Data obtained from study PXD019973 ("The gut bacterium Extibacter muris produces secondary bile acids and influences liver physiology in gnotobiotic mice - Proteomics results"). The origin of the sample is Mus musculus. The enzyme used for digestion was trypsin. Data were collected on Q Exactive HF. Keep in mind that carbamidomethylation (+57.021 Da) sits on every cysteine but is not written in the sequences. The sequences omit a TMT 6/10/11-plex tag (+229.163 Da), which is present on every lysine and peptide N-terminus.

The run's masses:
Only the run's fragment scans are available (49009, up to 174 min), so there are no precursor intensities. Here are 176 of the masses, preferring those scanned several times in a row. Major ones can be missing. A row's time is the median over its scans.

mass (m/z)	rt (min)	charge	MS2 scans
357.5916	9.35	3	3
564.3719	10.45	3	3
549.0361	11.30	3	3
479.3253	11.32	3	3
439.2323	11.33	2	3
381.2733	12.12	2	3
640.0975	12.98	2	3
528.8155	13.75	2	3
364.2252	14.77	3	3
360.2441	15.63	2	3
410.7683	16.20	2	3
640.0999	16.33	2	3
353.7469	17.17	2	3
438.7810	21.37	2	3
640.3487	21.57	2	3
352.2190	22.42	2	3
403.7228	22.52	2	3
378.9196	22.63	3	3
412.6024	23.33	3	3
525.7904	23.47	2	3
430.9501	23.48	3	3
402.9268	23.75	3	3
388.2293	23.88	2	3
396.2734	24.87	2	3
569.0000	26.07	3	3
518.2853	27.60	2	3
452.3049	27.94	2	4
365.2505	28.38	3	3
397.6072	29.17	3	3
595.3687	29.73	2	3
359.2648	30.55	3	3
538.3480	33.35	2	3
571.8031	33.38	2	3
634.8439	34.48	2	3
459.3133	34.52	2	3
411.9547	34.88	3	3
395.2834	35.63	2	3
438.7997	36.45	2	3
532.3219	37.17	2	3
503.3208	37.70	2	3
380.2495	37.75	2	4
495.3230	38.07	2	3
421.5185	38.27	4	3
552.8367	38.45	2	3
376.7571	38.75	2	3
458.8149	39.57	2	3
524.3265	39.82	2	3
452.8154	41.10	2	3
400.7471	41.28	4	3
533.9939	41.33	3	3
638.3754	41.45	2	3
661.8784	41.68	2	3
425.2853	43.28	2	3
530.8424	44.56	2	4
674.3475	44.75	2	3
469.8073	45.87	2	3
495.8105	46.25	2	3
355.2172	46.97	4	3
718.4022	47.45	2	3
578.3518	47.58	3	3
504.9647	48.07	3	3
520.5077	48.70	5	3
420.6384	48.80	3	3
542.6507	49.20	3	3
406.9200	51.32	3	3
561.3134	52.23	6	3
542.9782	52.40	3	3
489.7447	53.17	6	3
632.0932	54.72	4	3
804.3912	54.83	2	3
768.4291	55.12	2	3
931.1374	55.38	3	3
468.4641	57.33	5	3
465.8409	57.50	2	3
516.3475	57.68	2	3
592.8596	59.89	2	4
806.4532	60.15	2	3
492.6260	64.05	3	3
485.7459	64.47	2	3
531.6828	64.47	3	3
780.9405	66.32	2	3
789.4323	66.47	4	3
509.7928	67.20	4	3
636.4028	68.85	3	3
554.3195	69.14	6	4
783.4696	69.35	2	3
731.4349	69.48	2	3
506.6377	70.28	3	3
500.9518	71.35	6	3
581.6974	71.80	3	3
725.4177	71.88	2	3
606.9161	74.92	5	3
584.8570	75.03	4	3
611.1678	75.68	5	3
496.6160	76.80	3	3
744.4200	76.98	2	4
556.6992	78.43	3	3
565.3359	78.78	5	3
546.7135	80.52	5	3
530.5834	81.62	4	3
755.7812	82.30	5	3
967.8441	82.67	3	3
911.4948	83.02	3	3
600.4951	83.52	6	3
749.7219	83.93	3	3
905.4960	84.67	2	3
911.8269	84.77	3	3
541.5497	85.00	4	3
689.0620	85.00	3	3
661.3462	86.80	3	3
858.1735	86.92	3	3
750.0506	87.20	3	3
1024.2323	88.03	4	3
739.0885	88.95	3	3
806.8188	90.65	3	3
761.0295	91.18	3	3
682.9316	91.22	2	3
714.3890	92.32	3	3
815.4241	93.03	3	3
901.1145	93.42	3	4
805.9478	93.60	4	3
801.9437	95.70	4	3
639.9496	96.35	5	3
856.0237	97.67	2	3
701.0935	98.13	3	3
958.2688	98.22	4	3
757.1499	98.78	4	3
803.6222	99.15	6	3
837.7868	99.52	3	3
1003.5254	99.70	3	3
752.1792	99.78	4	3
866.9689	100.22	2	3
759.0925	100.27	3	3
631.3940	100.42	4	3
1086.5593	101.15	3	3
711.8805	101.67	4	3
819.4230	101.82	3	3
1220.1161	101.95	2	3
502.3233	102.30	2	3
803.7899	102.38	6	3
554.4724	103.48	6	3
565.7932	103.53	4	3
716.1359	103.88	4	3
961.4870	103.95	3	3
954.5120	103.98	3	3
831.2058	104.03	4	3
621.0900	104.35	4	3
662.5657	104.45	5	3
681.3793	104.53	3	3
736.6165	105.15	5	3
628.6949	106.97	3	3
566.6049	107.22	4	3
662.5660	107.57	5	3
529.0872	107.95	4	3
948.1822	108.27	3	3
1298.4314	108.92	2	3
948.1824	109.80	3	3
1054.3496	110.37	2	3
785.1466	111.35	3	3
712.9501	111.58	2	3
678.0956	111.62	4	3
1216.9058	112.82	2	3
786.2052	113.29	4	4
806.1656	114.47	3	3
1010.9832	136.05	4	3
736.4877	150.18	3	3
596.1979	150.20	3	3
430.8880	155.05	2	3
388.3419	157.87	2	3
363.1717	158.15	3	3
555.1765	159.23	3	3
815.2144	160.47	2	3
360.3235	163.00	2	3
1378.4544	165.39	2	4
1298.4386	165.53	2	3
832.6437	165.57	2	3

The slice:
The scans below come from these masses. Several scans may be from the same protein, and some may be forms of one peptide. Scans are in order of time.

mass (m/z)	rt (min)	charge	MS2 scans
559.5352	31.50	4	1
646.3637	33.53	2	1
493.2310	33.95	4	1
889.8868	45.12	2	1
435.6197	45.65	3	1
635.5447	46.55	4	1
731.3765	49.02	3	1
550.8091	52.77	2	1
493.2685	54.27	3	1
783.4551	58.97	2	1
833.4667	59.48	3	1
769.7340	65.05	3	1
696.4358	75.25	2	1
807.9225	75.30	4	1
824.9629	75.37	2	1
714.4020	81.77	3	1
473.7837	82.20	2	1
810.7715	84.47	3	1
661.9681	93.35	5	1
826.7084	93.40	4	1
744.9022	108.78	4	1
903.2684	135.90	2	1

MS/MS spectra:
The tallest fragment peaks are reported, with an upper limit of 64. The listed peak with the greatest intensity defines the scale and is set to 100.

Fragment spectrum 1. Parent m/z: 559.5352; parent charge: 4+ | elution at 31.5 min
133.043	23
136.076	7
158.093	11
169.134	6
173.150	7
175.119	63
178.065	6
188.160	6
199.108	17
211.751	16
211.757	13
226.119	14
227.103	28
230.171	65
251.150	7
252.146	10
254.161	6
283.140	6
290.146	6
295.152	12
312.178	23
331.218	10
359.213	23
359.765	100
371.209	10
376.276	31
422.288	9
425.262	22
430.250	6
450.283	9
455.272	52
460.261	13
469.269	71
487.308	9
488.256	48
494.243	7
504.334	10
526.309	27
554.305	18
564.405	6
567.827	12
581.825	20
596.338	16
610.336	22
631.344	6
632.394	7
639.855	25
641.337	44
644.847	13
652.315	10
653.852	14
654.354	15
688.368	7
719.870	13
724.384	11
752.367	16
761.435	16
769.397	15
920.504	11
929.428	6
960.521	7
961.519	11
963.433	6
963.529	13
Candidates:
  EEPRPVPQGSCQSELHR [99%]
Assigned peaks:
- imm(C(cam)), 133.043
- y1-NH3, 158.093
- y1, 175.119
- EP-CO internal, 199.108
- PQ internal, 226.119
- EP internal, 227.103
- intact tag, 230.171
- LH internal, 251.150
- PR internal, 254.161
- PQG internal, 283.140
- y2-NH3, 295.152
- y2, 312.178
- a1, 331.218
- b1, 359.213
- b4 2+, 371.209
- y3, 425.262
- PRPV internal, 450.283
- a2, 460.261
- b6 2+, 469.269
- b2, 488.256
- y4, 554.305
- b8 2+, 581.825
- b9 2+, 610.336
- y5, 641.337
- b10-H2O 2+, 644.847
- b10 2+, 653.852
- b10 2+ 13C, 654.354
- b4-NH3, 724.384
- y6-NH3, 752.367
- y6, 769.397
- b6-NH3, 920.504
- y7, 929.428

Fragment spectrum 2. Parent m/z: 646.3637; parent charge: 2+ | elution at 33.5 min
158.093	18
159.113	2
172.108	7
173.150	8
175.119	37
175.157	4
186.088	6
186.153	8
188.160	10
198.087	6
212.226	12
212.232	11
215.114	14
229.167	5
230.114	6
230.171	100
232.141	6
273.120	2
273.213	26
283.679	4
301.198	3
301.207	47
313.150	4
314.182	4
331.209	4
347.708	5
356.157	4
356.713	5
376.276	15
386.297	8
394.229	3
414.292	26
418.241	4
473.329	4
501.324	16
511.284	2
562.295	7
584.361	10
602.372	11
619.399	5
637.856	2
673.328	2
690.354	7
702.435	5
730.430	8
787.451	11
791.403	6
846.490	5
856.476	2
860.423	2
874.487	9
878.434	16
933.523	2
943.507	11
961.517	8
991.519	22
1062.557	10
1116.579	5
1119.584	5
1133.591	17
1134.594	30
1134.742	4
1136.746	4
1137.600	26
Candidates:
  ALSTQGSSVGR [99%]
Assigned peaks:
- y1-NH3, 158.093
- y1, 175.119
- QG internal, 186.088
- y2-NH3, 215.114
- TQ internal, 230.114
- intact tag, 230.171
- y2, 232.141
- QGS internal, 273.120
- a1, 273.213
- b1, 301.207
- y3-NH3, 314.182
- y3, 331.209
- a2, 386.297
- b2, 414.292
- y4, 418.241
- a3, 473.329
- b3, 501.324
- y6, 562.295
- b4-H2O, 584.361
- b4, 602.372
- prec-NH3 2+, 637.856
- y7-NH3, 673.328
- y7, 690.354
- a5, 702.435
- b5, 730.430
- b6, 787.451
- y8, 791.403
- a7, 846.490
- b7-H2O, 856.476
- y9-H2O, 860.423
- b7, 874.487
- y9, 878.434
- a8, 933.523
- b8-H2O, 943.507
- b8, 961.517
- y10, 991.519

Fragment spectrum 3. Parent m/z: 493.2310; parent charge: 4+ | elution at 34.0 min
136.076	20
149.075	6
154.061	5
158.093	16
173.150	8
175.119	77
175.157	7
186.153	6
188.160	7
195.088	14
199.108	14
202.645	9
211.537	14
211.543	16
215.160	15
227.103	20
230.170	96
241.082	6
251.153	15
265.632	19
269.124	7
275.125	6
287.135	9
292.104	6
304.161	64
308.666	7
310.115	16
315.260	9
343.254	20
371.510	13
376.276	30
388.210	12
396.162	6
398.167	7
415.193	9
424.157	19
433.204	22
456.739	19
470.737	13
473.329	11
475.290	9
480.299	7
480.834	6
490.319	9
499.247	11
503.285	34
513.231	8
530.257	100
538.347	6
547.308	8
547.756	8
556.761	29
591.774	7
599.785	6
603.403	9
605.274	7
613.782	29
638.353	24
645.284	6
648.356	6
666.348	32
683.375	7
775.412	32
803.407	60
Candidates:
  ICYHHGDNVDPEER [99%]
Assigned peaks:
- imm(Y), 136.076
- y1-NH3, 158.093
- y1, 175.119
- HG internal, 195.088
- PE-CO internal, 199.108
- PE internal, 227.103
- intact tag, 230.170
- y4 2+, 265.632
- HH internal, 275.125
- y2-NH3, 287.135
- y2, 304.161
- HGD internal, 310.115
- a1, 315.260
- b1, 343.254
- b7 3+, 371.510
- y3-H2O, 415.193
- HGDN internal, 424.157
- y3, 433.204
- b5 2+, 470.737
- a2, 475.290
- b6 2+, 499.247
- b2, 503.285
- y4, 530.257
- b7-H2O 2+, 547.756
- b7 2+, 556.761
- b8-NH3 2+, 605.274
- b8 2+, 613.782
- a3, 638.353
- y5, 645.284
- b3, 666.348
- a4, 775.412
- b4, 803.407

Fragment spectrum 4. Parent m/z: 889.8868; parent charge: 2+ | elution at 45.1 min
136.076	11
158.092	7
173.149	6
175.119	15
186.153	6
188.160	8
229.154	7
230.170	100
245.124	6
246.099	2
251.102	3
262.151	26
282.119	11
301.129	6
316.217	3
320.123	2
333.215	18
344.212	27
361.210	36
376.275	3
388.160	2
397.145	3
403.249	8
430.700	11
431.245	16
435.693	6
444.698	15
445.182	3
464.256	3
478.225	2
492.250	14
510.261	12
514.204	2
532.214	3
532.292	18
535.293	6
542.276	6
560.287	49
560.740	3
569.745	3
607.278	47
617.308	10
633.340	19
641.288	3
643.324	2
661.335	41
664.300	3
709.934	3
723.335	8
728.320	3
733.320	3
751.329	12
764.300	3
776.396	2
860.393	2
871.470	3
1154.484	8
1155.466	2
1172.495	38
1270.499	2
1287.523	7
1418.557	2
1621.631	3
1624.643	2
Candidates:
  MMN[+0.9840]GSHYSYSESR [99%]
Assigned peaks:
- imm(Y), 136.076
- y1-NH3, 158.092
- y1, 175.119
- intact tag, 230.170
- y2-NH3, 245.124
- YS internal, 251.102
- y2, 262.151
- GSH internal, 282.119
- HY internal, 301.129
- a1, 333.215
- b1, 361.210
- SHY internal, 388.160
- N[+0.9840]GSH internal, 397.145
- b6-H2O 2+, 435.693
- b6 2+, 444.698
- GSHY internal, 445.182
- a2, 464.256
- y4, 478.225
- b2, 492.250
- b8-H2O 2+, 560.740
- b8 2+, 569.745
- b3, 607.278
- y5, 641.288
- b4, 664.300
- a5, 723.335
- y6, 728.320
- b5-H2O, 733.320
- b5, 751.329
- y10-H2O, 1154.484
- y10-NH3, 1155.466
- y10, 1172.495
- y11-NH3, 1270.499
- y11, 1287.523
- y12, 1418.557

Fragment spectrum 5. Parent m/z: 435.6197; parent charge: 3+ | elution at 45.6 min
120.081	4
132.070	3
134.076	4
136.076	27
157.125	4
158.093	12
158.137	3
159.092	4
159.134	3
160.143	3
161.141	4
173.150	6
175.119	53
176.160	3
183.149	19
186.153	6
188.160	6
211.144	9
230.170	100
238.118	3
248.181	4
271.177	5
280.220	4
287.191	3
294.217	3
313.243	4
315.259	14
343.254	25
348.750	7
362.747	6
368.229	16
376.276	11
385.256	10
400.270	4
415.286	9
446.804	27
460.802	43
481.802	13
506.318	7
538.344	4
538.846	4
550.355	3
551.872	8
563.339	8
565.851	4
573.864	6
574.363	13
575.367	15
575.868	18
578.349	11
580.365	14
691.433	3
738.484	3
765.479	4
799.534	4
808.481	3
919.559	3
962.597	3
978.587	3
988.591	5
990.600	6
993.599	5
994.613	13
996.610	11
Candidates:
  LYGKPIR [99%]
Assigned peaks:
- imm(Y), 136.076
- y1-NH3, 158.093
- y1, 175.119
- intact tag, 230.170
- y2-NH3, 271.177
- a1, 315.259
- b1, 343.254
- y3-NH3, 368.229
- y3, 385.256
- y5 2+, 400.270
- b4 2+, 460.802
- y6 2+, 481.802
- b2, 506.318
- b3, 563.339
- YGK internal, 578.349
- y5, 799.534
- y6, 962.597

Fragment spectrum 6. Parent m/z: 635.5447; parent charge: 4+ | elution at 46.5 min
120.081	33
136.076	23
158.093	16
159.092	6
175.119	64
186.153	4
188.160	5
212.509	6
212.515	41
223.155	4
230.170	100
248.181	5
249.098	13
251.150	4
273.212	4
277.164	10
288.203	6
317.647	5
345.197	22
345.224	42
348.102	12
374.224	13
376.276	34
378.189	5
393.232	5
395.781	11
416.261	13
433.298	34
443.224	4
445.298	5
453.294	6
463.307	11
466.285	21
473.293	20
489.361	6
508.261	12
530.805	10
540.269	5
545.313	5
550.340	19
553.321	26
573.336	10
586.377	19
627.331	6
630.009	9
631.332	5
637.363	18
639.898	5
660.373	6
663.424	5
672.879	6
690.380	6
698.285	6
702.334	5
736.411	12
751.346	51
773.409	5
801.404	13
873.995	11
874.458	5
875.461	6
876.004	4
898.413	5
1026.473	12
Candidates:
  DYQDFQHLDNDNDHHQLR [99%]
Assigned peaks:
- imm(F), 120.081
- imm(Y), 136.076
- y1-NH3, 158.093
- y1, 175.119
- intact tag, 230.170
- y4 2+, 277.164
- y2, 288.203
- b1, 345.197
- y3, 416.261
- b2, 508.261
- y4, 553.321
- y5, 690.380
- b4, 751.346
- b5, 898.413
- b6, 1026.473

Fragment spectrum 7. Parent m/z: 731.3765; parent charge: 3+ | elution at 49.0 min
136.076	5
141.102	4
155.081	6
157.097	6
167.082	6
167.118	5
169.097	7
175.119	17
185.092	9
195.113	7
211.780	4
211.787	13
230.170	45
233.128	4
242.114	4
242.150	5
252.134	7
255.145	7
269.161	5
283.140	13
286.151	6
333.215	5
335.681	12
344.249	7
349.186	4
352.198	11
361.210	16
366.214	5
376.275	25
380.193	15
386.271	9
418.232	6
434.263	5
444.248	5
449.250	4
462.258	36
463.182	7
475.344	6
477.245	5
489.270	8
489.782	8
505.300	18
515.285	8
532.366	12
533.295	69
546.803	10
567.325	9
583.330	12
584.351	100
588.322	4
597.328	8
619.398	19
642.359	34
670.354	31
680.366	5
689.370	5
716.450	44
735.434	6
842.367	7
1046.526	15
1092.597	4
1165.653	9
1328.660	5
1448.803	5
Candidates:
  MTAHPPPGQPYSDPALQR [90%]
Assigned peaks:
- imm(Y), 136.076
- PA-CO internal, 141.102
- PG internal, 155.081
- PP-CO internal, 167.118
- PA internal, 169.097
- y1, 175.119
- PP internal, 195.113
- intact tag, 230.170
- LQ internal, 242.150
- PPG internal, 252.134
- PGQ internal, 283.140
- y2-NH3, 286.151
- a1, 333.215
- b4 2+, 335.681
- PPPG internal, 349.186
- b1, 361.210
- PPGQ internal, 380.193
- a2, 434.263
- b2-H2O, 444.248
- b2, 462.258
- PYSD internal, 463.182
- PPPGQ internal, 477.245
- a3, 505.300
- b3-H2O, 515.285
- b3, 533.295
- y5-NH3, 567.325
- y5, 584.351
- a4, 642.359
- b4, 670.354
- y9, 1046.526
- y12, 1328.660

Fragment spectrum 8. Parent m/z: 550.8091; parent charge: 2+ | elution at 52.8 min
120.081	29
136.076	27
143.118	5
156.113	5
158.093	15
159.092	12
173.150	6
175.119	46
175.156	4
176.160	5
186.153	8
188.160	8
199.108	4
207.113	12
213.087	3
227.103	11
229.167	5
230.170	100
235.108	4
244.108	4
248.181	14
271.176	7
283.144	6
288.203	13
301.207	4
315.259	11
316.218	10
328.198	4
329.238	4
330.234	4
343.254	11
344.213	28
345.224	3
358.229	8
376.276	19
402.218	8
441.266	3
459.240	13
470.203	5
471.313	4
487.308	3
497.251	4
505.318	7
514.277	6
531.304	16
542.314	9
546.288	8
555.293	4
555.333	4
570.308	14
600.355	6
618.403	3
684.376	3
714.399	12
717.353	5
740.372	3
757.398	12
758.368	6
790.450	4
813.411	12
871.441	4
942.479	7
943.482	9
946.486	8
Candidates:
  NPEWGLR [90%]
Assigned peaks:
- y1-NH3, 158.093
- imm(W), 159.092
- y1, 175.119
- intact tag, 230.170
- y2-NH3, 271.176
- y2, 288.203
- a1, 316.218
- y3-NH3, 328.198
- b1, 344.213
- y3, 345.224
- b2, 441.266
- PEWG internal, 470.203
- y4-NH3, 514.277
- y4, 531.304
- a3, 542.314
- b3, 570.308
- y6-NH3, 740.372
- y6, 757.398
- b5, 813.411

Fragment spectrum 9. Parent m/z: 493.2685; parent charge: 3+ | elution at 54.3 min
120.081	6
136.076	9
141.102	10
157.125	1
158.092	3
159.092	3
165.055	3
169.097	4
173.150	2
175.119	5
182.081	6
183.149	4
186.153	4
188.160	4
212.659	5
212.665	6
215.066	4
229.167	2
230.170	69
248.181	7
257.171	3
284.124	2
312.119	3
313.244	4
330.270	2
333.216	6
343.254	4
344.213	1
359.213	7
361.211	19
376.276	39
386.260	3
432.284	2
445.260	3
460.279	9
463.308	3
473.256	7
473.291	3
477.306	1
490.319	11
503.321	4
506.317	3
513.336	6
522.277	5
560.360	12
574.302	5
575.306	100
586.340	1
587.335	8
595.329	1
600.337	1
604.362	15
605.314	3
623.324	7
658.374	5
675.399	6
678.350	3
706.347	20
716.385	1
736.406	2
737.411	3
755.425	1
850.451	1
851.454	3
Candidates:
  MVDMPANNK [99%]
Assigned peaks:
- PA-CO internal, 141.102
- PA internal, 169.097
- intact tag, 230.170
- a1, 333.216
- b1, 361.211
- y1, 376.276
- a2, 432.284
- b2, 460.279
- y2-NH3, 473.291
- y2, 490.319
- b3, 575.306
- y3-NH3, 587.335
- y3, 604.362
- y4-NH3, 658.374
- y4, 675.399
- a4, 678.350
- b4, 706.347
- y5-NH3, 755.425

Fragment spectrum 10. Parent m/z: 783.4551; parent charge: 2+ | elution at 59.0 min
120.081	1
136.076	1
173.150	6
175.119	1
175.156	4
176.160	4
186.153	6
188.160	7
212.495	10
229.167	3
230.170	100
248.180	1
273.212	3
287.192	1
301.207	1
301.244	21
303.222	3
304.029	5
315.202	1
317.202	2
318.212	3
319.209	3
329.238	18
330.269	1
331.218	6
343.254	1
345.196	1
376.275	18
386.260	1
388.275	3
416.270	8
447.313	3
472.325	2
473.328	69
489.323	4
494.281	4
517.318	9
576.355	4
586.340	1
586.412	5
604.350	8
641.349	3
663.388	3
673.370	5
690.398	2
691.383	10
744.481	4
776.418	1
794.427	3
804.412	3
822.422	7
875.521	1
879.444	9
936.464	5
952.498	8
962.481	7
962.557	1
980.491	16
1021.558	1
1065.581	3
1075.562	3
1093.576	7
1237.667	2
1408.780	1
Candidates:
  VSTSSMGTLPK [99%]
Assigned peaks:
- intact tag, 230.170
- a1, 301.244
- b1, 329.238
- y1, 376.275
- a2, 388.275
- b2, 416.270
- y2, 473.328
- a3, 489.323
- b3, 517.318
- a4, 576.355
- b4-H2O, 586.340
- y3, 586.412
- b4, 604.350
- a5, 663.388
- b5-H2O, 673.370
- b5, 691.383
- y5, 744.481
- a6, 794.427
- b6-H2O, 804.412
- b6, 822.422
- y6, 875.521
- b7, 879.444
- a8, 952.498
- b8-H2O, 962.481
- y7, 962.557
- b8, 980.491
- a9, 1065.581
- b9-H2O, 1075.562
- b9, 1093.576
- y10, 1237.667

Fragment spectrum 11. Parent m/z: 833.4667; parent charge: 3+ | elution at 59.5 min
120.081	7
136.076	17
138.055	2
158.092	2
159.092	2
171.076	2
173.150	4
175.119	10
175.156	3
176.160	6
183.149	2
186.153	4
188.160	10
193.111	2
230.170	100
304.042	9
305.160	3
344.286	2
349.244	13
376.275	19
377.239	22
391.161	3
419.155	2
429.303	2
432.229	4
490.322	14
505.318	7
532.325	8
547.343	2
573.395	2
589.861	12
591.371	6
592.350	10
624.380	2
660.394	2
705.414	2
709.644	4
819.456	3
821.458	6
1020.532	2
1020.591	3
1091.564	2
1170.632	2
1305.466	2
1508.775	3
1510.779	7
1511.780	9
Candidates:
  FLTNNNSAIDKTQSEK picked at isotope +1 [99%]
Assigned peaks:
- imm(F), 120.081
- intact tag, 230.170
- a1, 349.244
- y1, 376.275
- b1, 377.239
- b2, 490.322
- y2, 505.318
- y6 2+, 589.861
- b3, 591.371
- y3, 592.350
- b4, 705.414
- b5, 819.456
- y5, 821.458
- b7, 1020.532
- b8, 1091.564

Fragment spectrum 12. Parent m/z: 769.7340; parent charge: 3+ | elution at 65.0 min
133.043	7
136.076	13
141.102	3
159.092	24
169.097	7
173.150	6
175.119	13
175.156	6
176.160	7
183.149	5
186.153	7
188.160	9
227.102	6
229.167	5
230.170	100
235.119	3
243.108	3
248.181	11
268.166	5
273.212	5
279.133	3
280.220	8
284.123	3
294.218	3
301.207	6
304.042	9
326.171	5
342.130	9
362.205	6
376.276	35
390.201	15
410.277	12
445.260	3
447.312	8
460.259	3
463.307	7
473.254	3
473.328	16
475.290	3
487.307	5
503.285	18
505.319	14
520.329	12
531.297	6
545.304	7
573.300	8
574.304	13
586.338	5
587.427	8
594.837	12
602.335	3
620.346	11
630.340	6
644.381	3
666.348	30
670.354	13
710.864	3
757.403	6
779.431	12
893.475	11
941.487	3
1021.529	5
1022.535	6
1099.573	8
Candidates:
  CIYINQWQVNHDEK picked at isotope +2 [98%]
Assigned peaks:
- imm(C(cam)), 133.043
- imm(Y), 136.076
- imm(W), 159.092
- intact tag, 230.170
- a1, 362.205
- y1, 376.276
- b1, 390.201
- a2, 475.290
- y2-H2O, 487.307
- b2, 503.285
- y2, 505.319
- y3-H2O, 602.335
- y3, 620.346
- b3, 666.348
- y4, 757.403
- b4, 779.431
- b5, 893.475
- b6, 1021.529
- b6 13C, 1022.535

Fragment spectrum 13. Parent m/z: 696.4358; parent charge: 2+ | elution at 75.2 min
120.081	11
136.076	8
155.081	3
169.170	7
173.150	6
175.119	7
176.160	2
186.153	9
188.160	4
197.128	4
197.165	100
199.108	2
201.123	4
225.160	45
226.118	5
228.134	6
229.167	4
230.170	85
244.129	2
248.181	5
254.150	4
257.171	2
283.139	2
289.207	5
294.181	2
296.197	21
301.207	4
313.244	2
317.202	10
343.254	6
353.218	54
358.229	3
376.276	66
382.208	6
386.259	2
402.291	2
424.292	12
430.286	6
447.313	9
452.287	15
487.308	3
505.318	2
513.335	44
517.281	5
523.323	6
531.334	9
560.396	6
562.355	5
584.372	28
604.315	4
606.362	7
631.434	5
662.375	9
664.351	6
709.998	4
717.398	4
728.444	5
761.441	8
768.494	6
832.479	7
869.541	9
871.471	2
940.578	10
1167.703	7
Candidates:
  SLTMVALAK [99%]
Assigned peaks:
- intact tag, 230.170
- a1, 289.207
- b1, 317.202
- y1, 376.276
- a2, 402.291
- b2, 430.286
- y2, 447.313
- b3, 531.334
- y3, 560.396
- y4, 631.434
- b4, 662.375
- b5, 761.441
- b6, 832.479

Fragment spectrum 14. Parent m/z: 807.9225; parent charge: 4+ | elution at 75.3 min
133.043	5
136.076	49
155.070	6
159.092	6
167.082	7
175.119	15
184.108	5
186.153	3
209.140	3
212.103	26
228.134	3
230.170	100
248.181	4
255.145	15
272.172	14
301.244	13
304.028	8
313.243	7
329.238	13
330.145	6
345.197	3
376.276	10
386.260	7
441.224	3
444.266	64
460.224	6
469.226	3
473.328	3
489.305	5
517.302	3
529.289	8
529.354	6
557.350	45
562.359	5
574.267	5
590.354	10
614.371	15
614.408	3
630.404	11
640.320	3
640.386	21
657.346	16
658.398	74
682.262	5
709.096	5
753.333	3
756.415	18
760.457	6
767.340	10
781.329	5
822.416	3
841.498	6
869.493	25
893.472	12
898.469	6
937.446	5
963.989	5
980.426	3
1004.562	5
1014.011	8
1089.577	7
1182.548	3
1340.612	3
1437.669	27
Candidates:
  VDLTPNYGLTMKPGTCEHVQAWPR [99%]
Assigned peaks:
- imm(C(cam)), 133.043
- imm(Y), 136.076
- imm(W), 159.092
- y1, 175.119
- PN-CO internal, 184.108
- PN internal, 212.103
- VQ internal, 228.134
- intact tag, 230.170
- y2-NH3, 255.145
- y2, 272.172
- a1, 301.244
- b1, 329.238
- y3-NH3, 441.224
- b2, 444.266
- MK internal, 489.305
- y4, 529.289
- a3, 529.354
- b3, 557.350
- TMK internal, 590.354
- a4, 630.404
- y5-NH3, 640.320
- b4-H2O, 640.386
- y5, 657.346
- b4, 658.398
- PGTCEH internal, 682.262
- y6, 756.415
- a6, 841.498
- b6, 869.493
- y7, 893.472
- y15 2+, 1014.011
- b8, 1089.577
- y9, 1182.548
- y11, 1340.612
- y12, 1437.669

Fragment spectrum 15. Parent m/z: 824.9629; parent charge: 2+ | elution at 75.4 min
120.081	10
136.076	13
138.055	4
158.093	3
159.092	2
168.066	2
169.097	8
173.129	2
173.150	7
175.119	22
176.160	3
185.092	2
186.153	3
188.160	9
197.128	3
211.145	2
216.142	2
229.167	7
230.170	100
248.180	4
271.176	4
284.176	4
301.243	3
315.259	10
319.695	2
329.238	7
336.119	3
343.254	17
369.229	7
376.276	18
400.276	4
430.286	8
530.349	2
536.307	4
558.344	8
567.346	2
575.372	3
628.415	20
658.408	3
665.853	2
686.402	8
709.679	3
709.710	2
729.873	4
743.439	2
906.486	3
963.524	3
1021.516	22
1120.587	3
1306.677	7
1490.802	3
Candidates:
  LSQQYGDVLQIR [99%]
Assigned peaks:
- imm(Y), 136.076
- y1-NH3, 158.093
- y1, 175.119
- intact tag, 230.170
- y2-NH3, 271.176
- a1, 315.259
- YGD internal, 336.119
- b1, 343.254
- b2, 430.286
- a3, 530.349
- b3, 558.344
- y5, 628.415
- a4, 658.408
- b4, 686.402
- y6, 743.439
- b6, 906.486
- y8, 963.524
- b7, 1021.516
- b8, 1120.587
- y11, 1306.677

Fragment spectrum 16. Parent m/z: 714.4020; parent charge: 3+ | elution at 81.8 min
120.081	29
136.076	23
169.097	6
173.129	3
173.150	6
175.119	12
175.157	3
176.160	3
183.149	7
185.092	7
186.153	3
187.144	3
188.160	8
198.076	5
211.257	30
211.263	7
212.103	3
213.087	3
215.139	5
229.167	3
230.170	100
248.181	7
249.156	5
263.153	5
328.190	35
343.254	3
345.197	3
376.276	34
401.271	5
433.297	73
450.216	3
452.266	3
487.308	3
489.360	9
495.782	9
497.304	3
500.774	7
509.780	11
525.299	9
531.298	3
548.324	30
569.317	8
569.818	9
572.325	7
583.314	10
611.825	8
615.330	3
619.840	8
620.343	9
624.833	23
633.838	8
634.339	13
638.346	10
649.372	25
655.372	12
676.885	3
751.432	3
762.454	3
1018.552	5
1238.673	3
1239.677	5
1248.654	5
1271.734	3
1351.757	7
Candidates:
  GRPDLYSFTLITN[+0.9840]GK [99%]
Assigned peaks:
- imm(F), 120.081
- imm(Y), 136.076
- PD-CO internal, 185.092
- TL-CO internal, 187.144
- PD internal, 213.087
- TL internal, 215.139
- intact tag, 230.170
- b4 2+, 328.190
- y1, 376.276
- y2, 433.297
- b7-H2O 2+, 500.774
- b7 2+, 509.780
- y3-NH3, 531.298
- y3, 548.324
- b8 2+, 583.314
- b9-H2O 2+, 624.833
- b9 2+, 633.838
- b9 2+ 13C, 634.339
- b4-NH3, 638.346
- y4, 649.372
- b4, 655.372
- b5-NH3, 751.432
- y5, 762.454
- b7, 1018.552
- b9-H2O, 1248.654

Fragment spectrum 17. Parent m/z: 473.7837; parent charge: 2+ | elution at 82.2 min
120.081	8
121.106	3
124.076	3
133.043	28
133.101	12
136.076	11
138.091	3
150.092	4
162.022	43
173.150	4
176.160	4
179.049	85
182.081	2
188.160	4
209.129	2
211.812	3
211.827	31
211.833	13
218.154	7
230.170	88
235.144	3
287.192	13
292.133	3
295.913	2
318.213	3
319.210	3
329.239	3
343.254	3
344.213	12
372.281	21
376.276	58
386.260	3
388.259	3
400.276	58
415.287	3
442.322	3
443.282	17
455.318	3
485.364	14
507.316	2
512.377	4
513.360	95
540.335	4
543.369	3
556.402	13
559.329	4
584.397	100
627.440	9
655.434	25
Candidates:
  GLIAAIC [98%]
Assigned peaks:
- imm(C(cam)), 133.043
- y1, 179.049
- intact tag, 230.170
- b1, 287.192
- y2, 292.133
- a2, 372.281
- b2, 400.276
- a3, 485.364
- b3, 513.360
- a4, 556.402
- b4, 584.397
- a5, 627.440
- b5, 655.434

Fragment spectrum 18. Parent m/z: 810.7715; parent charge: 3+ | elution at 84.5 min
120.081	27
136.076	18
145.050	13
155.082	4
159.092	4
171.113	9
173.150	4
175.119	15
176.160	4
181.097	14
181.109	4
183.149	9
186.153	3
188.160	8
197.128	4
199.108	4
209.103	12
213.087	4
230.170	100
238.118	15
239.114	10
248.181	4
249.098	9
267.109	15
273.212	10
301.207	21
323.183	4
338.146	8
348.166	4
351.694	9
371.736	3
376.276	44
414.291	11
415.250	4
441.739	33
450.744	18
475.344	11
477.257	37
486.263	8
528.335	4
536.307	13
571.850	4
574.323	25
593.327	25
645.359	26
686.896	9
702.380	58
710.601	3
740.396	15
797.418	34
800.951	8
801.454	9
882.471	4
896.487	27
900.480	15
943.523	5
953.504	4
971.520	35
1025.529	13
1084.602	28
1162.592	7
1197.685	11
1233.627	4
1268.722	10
Candidates:
  AICAGPTALLAHEVGFGCK [99%]
Assigned peaks:
- imm(F), 120.081
- GP internal, 155.082
- PT-CO internal, 171.113
- PT-H2O internal, 181.097
- AH-CO internal, 181.109
- PT internal, 199.108
- AH internal, 209.103
- intact tag, 230.170
- HE-CO internal, 239.114
- HE-H2O internal, 249.098
- HE internal, 267.109
- a1, 273.212
- b1, 301.207
- AHE internal, 338.146
- y1, 376.276
- b2, 414.291
- y2, 536.307
- b3, 574.323
- y3, 593.327
- b4, 645.359
- b5, 702.380
- y4, 740.396
- y5, 797.418
- b7-H2O, 882.471
- y6, 896.487
- b7, 900.480
- a8, 943.523
- b8-H2O, 953.504
- b8, 971.520
- y7, 1025.529
- b9, 1084.602
- y8, 1162.592
- b10, 1197.685
- y9, 1233.627
- b11, 1268.722

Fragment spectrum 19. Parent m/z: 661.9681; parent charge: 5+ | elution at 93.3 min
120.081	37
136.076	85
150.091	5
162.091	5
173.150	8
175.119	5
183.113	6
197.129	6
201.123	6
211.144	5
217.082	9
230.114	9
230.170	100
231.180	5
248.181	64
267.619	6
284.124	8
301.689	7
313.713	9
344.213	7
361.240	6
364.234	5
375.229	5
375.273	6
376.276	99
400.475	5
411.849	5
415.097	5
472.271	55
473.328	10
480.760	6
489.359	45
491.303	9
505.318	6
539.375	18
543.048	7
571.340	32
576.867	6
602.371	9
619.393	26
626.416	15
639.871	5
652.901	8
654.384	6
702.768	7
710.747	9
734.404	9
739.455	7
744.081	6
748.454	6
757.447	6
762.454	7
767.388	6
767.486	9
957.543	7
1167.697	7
Candidates:
  NQVYTQLSEVDQVKEDLTEHIK picked at isotope +2 [90%]
Assigned peaks:
- imm(Y), 136.076
- LS-H2O internal, 183.113
- LS internal, 201.123
- SE internal, 217.082
- TQ internal, 230.114
- intact tag, 230.170
- y3 2+, 313.713
- b1, 344.213
- y1, 376.276
- b2, 472.271
- y2, 489.359
- b3, 571.340
- y3, 626.416
- b4, 734.404

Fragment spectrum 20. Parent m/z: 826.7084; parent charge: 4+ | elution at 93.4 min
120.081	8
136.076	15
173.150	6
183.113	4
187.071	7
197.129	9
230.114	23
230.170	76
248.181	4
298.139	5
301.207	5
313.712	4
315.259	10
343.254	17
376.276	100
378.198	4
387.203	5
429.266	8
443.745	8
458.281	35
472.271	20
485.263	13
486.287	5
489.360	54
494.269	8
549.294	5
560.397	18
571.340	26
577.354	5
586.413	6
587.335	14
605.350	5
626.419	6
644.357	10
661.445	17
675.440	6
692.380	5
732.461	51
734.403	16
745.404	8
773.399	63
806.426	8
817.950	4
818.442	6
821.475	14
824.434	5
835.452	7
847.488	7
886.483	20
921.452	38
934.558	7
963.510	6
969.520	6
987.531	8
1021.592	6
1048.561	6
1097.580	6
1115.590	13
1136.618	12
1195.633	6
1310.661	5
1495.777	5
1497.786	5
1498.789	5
Candidates:
  NQVYTQLSEVDQVKEDLTEHIK [90%]
Assigned peaks:
- imm(Y), 136.076
- intact tag, 230.170
- y3 2+, 313.712
- y1, 376.276
- b2, 472.271
- y2, 489.360
- b3, 571.340
- y3, 626.419
- b4, 734.403
- b5, 835.452
- b6, 963.510
- y21 3+, 987.531

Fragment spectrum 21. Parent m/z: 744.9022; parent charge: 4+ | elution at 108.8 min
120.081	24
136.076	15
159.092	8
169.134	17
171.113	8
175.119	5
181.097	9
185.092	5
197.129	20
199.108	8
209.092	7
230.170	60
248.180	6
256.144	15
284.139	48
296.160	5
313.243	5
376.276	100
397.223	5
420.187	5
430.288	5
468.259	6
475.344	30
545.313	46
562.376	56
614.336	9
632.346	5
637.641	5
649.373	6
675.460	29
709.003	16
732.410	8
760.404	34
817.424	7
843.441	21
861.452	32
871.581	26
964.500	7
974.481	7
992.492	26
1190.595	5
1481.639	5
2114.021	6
Candidates:
  LSDSQTMPTPWLAEMTSPVISVK [99%]
Assigned peaks:
- imm(W), 159.092
- PV-CO internal, 169.134
- PT-CO internal, 171.113
- PT-H2O internal, 181.097
- SP internal, 185.092
- PV internal, 197.129
- PT internal, 199.108
- intact tag, 230.170
- PW-CO internal, 256.144
- PW internal, 284.139
- PTP internal, 296.160
- y1, 376.276
- PWL internal, 397.223
- b2, 430.288
- PWLA internal, 468.259
- y2, 475.344
- b3, 545.313
- y3, 562.376
- b4-H2O, 614.336
- b4, 632.346
- y4, 675.460
- a5, 732.410
- b5, 760.404
- b6-H2O, 843.441
- b6, 861.452
- y6, 871.581
- a7, 964.500
- b7-H2O, 974.481
- b7, 992.492
- b9, 1190.595

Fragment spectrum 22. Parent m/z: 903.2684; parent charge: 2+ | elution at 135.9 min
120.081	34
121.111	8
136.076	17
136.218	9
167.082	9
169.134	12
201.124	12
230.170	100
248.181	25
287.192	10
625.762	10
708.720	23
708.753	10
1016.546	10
Candidates: unassigned

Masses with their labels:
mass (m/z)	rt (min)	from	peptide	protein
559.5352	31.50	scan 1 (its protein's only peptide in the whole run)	EEPRPVPQGSCQSELHR	Igfbp4 (rests on one peptide)
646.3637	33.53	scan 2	ALSTQGSSVGR	Asgr1
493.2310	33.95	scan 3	ICYHHGDNVDPEER	Pipox
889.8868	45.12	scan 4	MMN[+0.9840]GSHYSYSESR	Park7
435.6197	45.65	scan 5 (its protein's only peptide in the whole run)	LYGKPIR	Sf3b4 (rests on one peptide)
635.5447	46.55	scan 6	DYQDFQHLDNDNDHHQLR	Asgr1
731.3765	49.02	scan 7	MTAHPPPGQPYSDPALQR	Mia2
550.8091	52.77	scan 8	NPEWGLR	Mettl26
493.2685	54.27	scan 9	MVDMPANNK	Mettl26
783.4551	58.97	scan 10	VSTSSMGTLPK	Hmgcl
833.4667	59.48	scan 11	FLTNNNSAIDKTQSEK picked at isotope +1	Cyp1a2
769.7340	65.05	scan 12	CIYINQWQVNHDEK picked at isotope +2	Cyp1a2
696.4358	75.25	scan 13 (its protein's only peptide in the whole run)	SLTMVALAK	Lactb (rests on one peptide)
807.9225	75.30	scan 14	VDLTPNYGLTMKPGTCEHVQAWPR	Cyp1a2
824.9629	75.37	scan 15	LSQQYGDVLQIR	Cyp1a2 (or a close relative)
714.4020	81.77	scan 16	GRPDLYSFTLITN[+0.9840]GK	Cyp1a2 (or a close relative)
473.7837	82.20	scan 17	GLIAAIC	Park7 (or a close relative)
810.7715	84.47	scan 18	AICAGPTALLAHEVGFGCK	Park7
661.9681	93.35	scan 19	NQVYTQLSEVDQVKEDLTEHIK picked at isotope +2	Mia2
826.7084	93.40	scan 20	NQVYTQLSEVDQVKEDLTEHIK	Mia2
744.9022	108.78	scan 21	LSDSQTMPTPWLAEMTSPVISVK	Cxadr
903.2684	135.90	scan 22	unassigned	-

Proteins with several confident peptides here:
- Scans 2 and 6: 2 peptides of Asialoglycoprotein receptor 1 (Asgr1, P34927). These scans cover residues 4-21 and 89-99 of its 284 residues.
- Scans 4, 17 and 18: 3 peptides of Parkinson disease protein 7 homolog (Park7, Q99LX0). These scans cover residues 100-122 and 133-145 of its 189 residues. 1 of the peptides could also come from a close relative.
- Scans 7, 19 and 20: 2 peptides of Melanoma inhibitory activity protein 2 (Mia2, Q91ZV0). These scans cover residues 929-950 and 1199-1216 of its 1396 residues.
- Scans 8 and 9: 2 peptides of Methyltransferase-like 26 (Mettl26, Q9DCS2). These scans cover residues 164-170 and 189-197 of its 204 residues.
- Scans 11, 12, 14, 15 and 16: 5 peptides of Cytochrome P450 1A2 (Cyp1a2, P00186). These scans cover residues 67-78, 106-120, 404-417, 430-445 and 487-510 of its 513 residues. 2 of the peptides could also come from a close relative.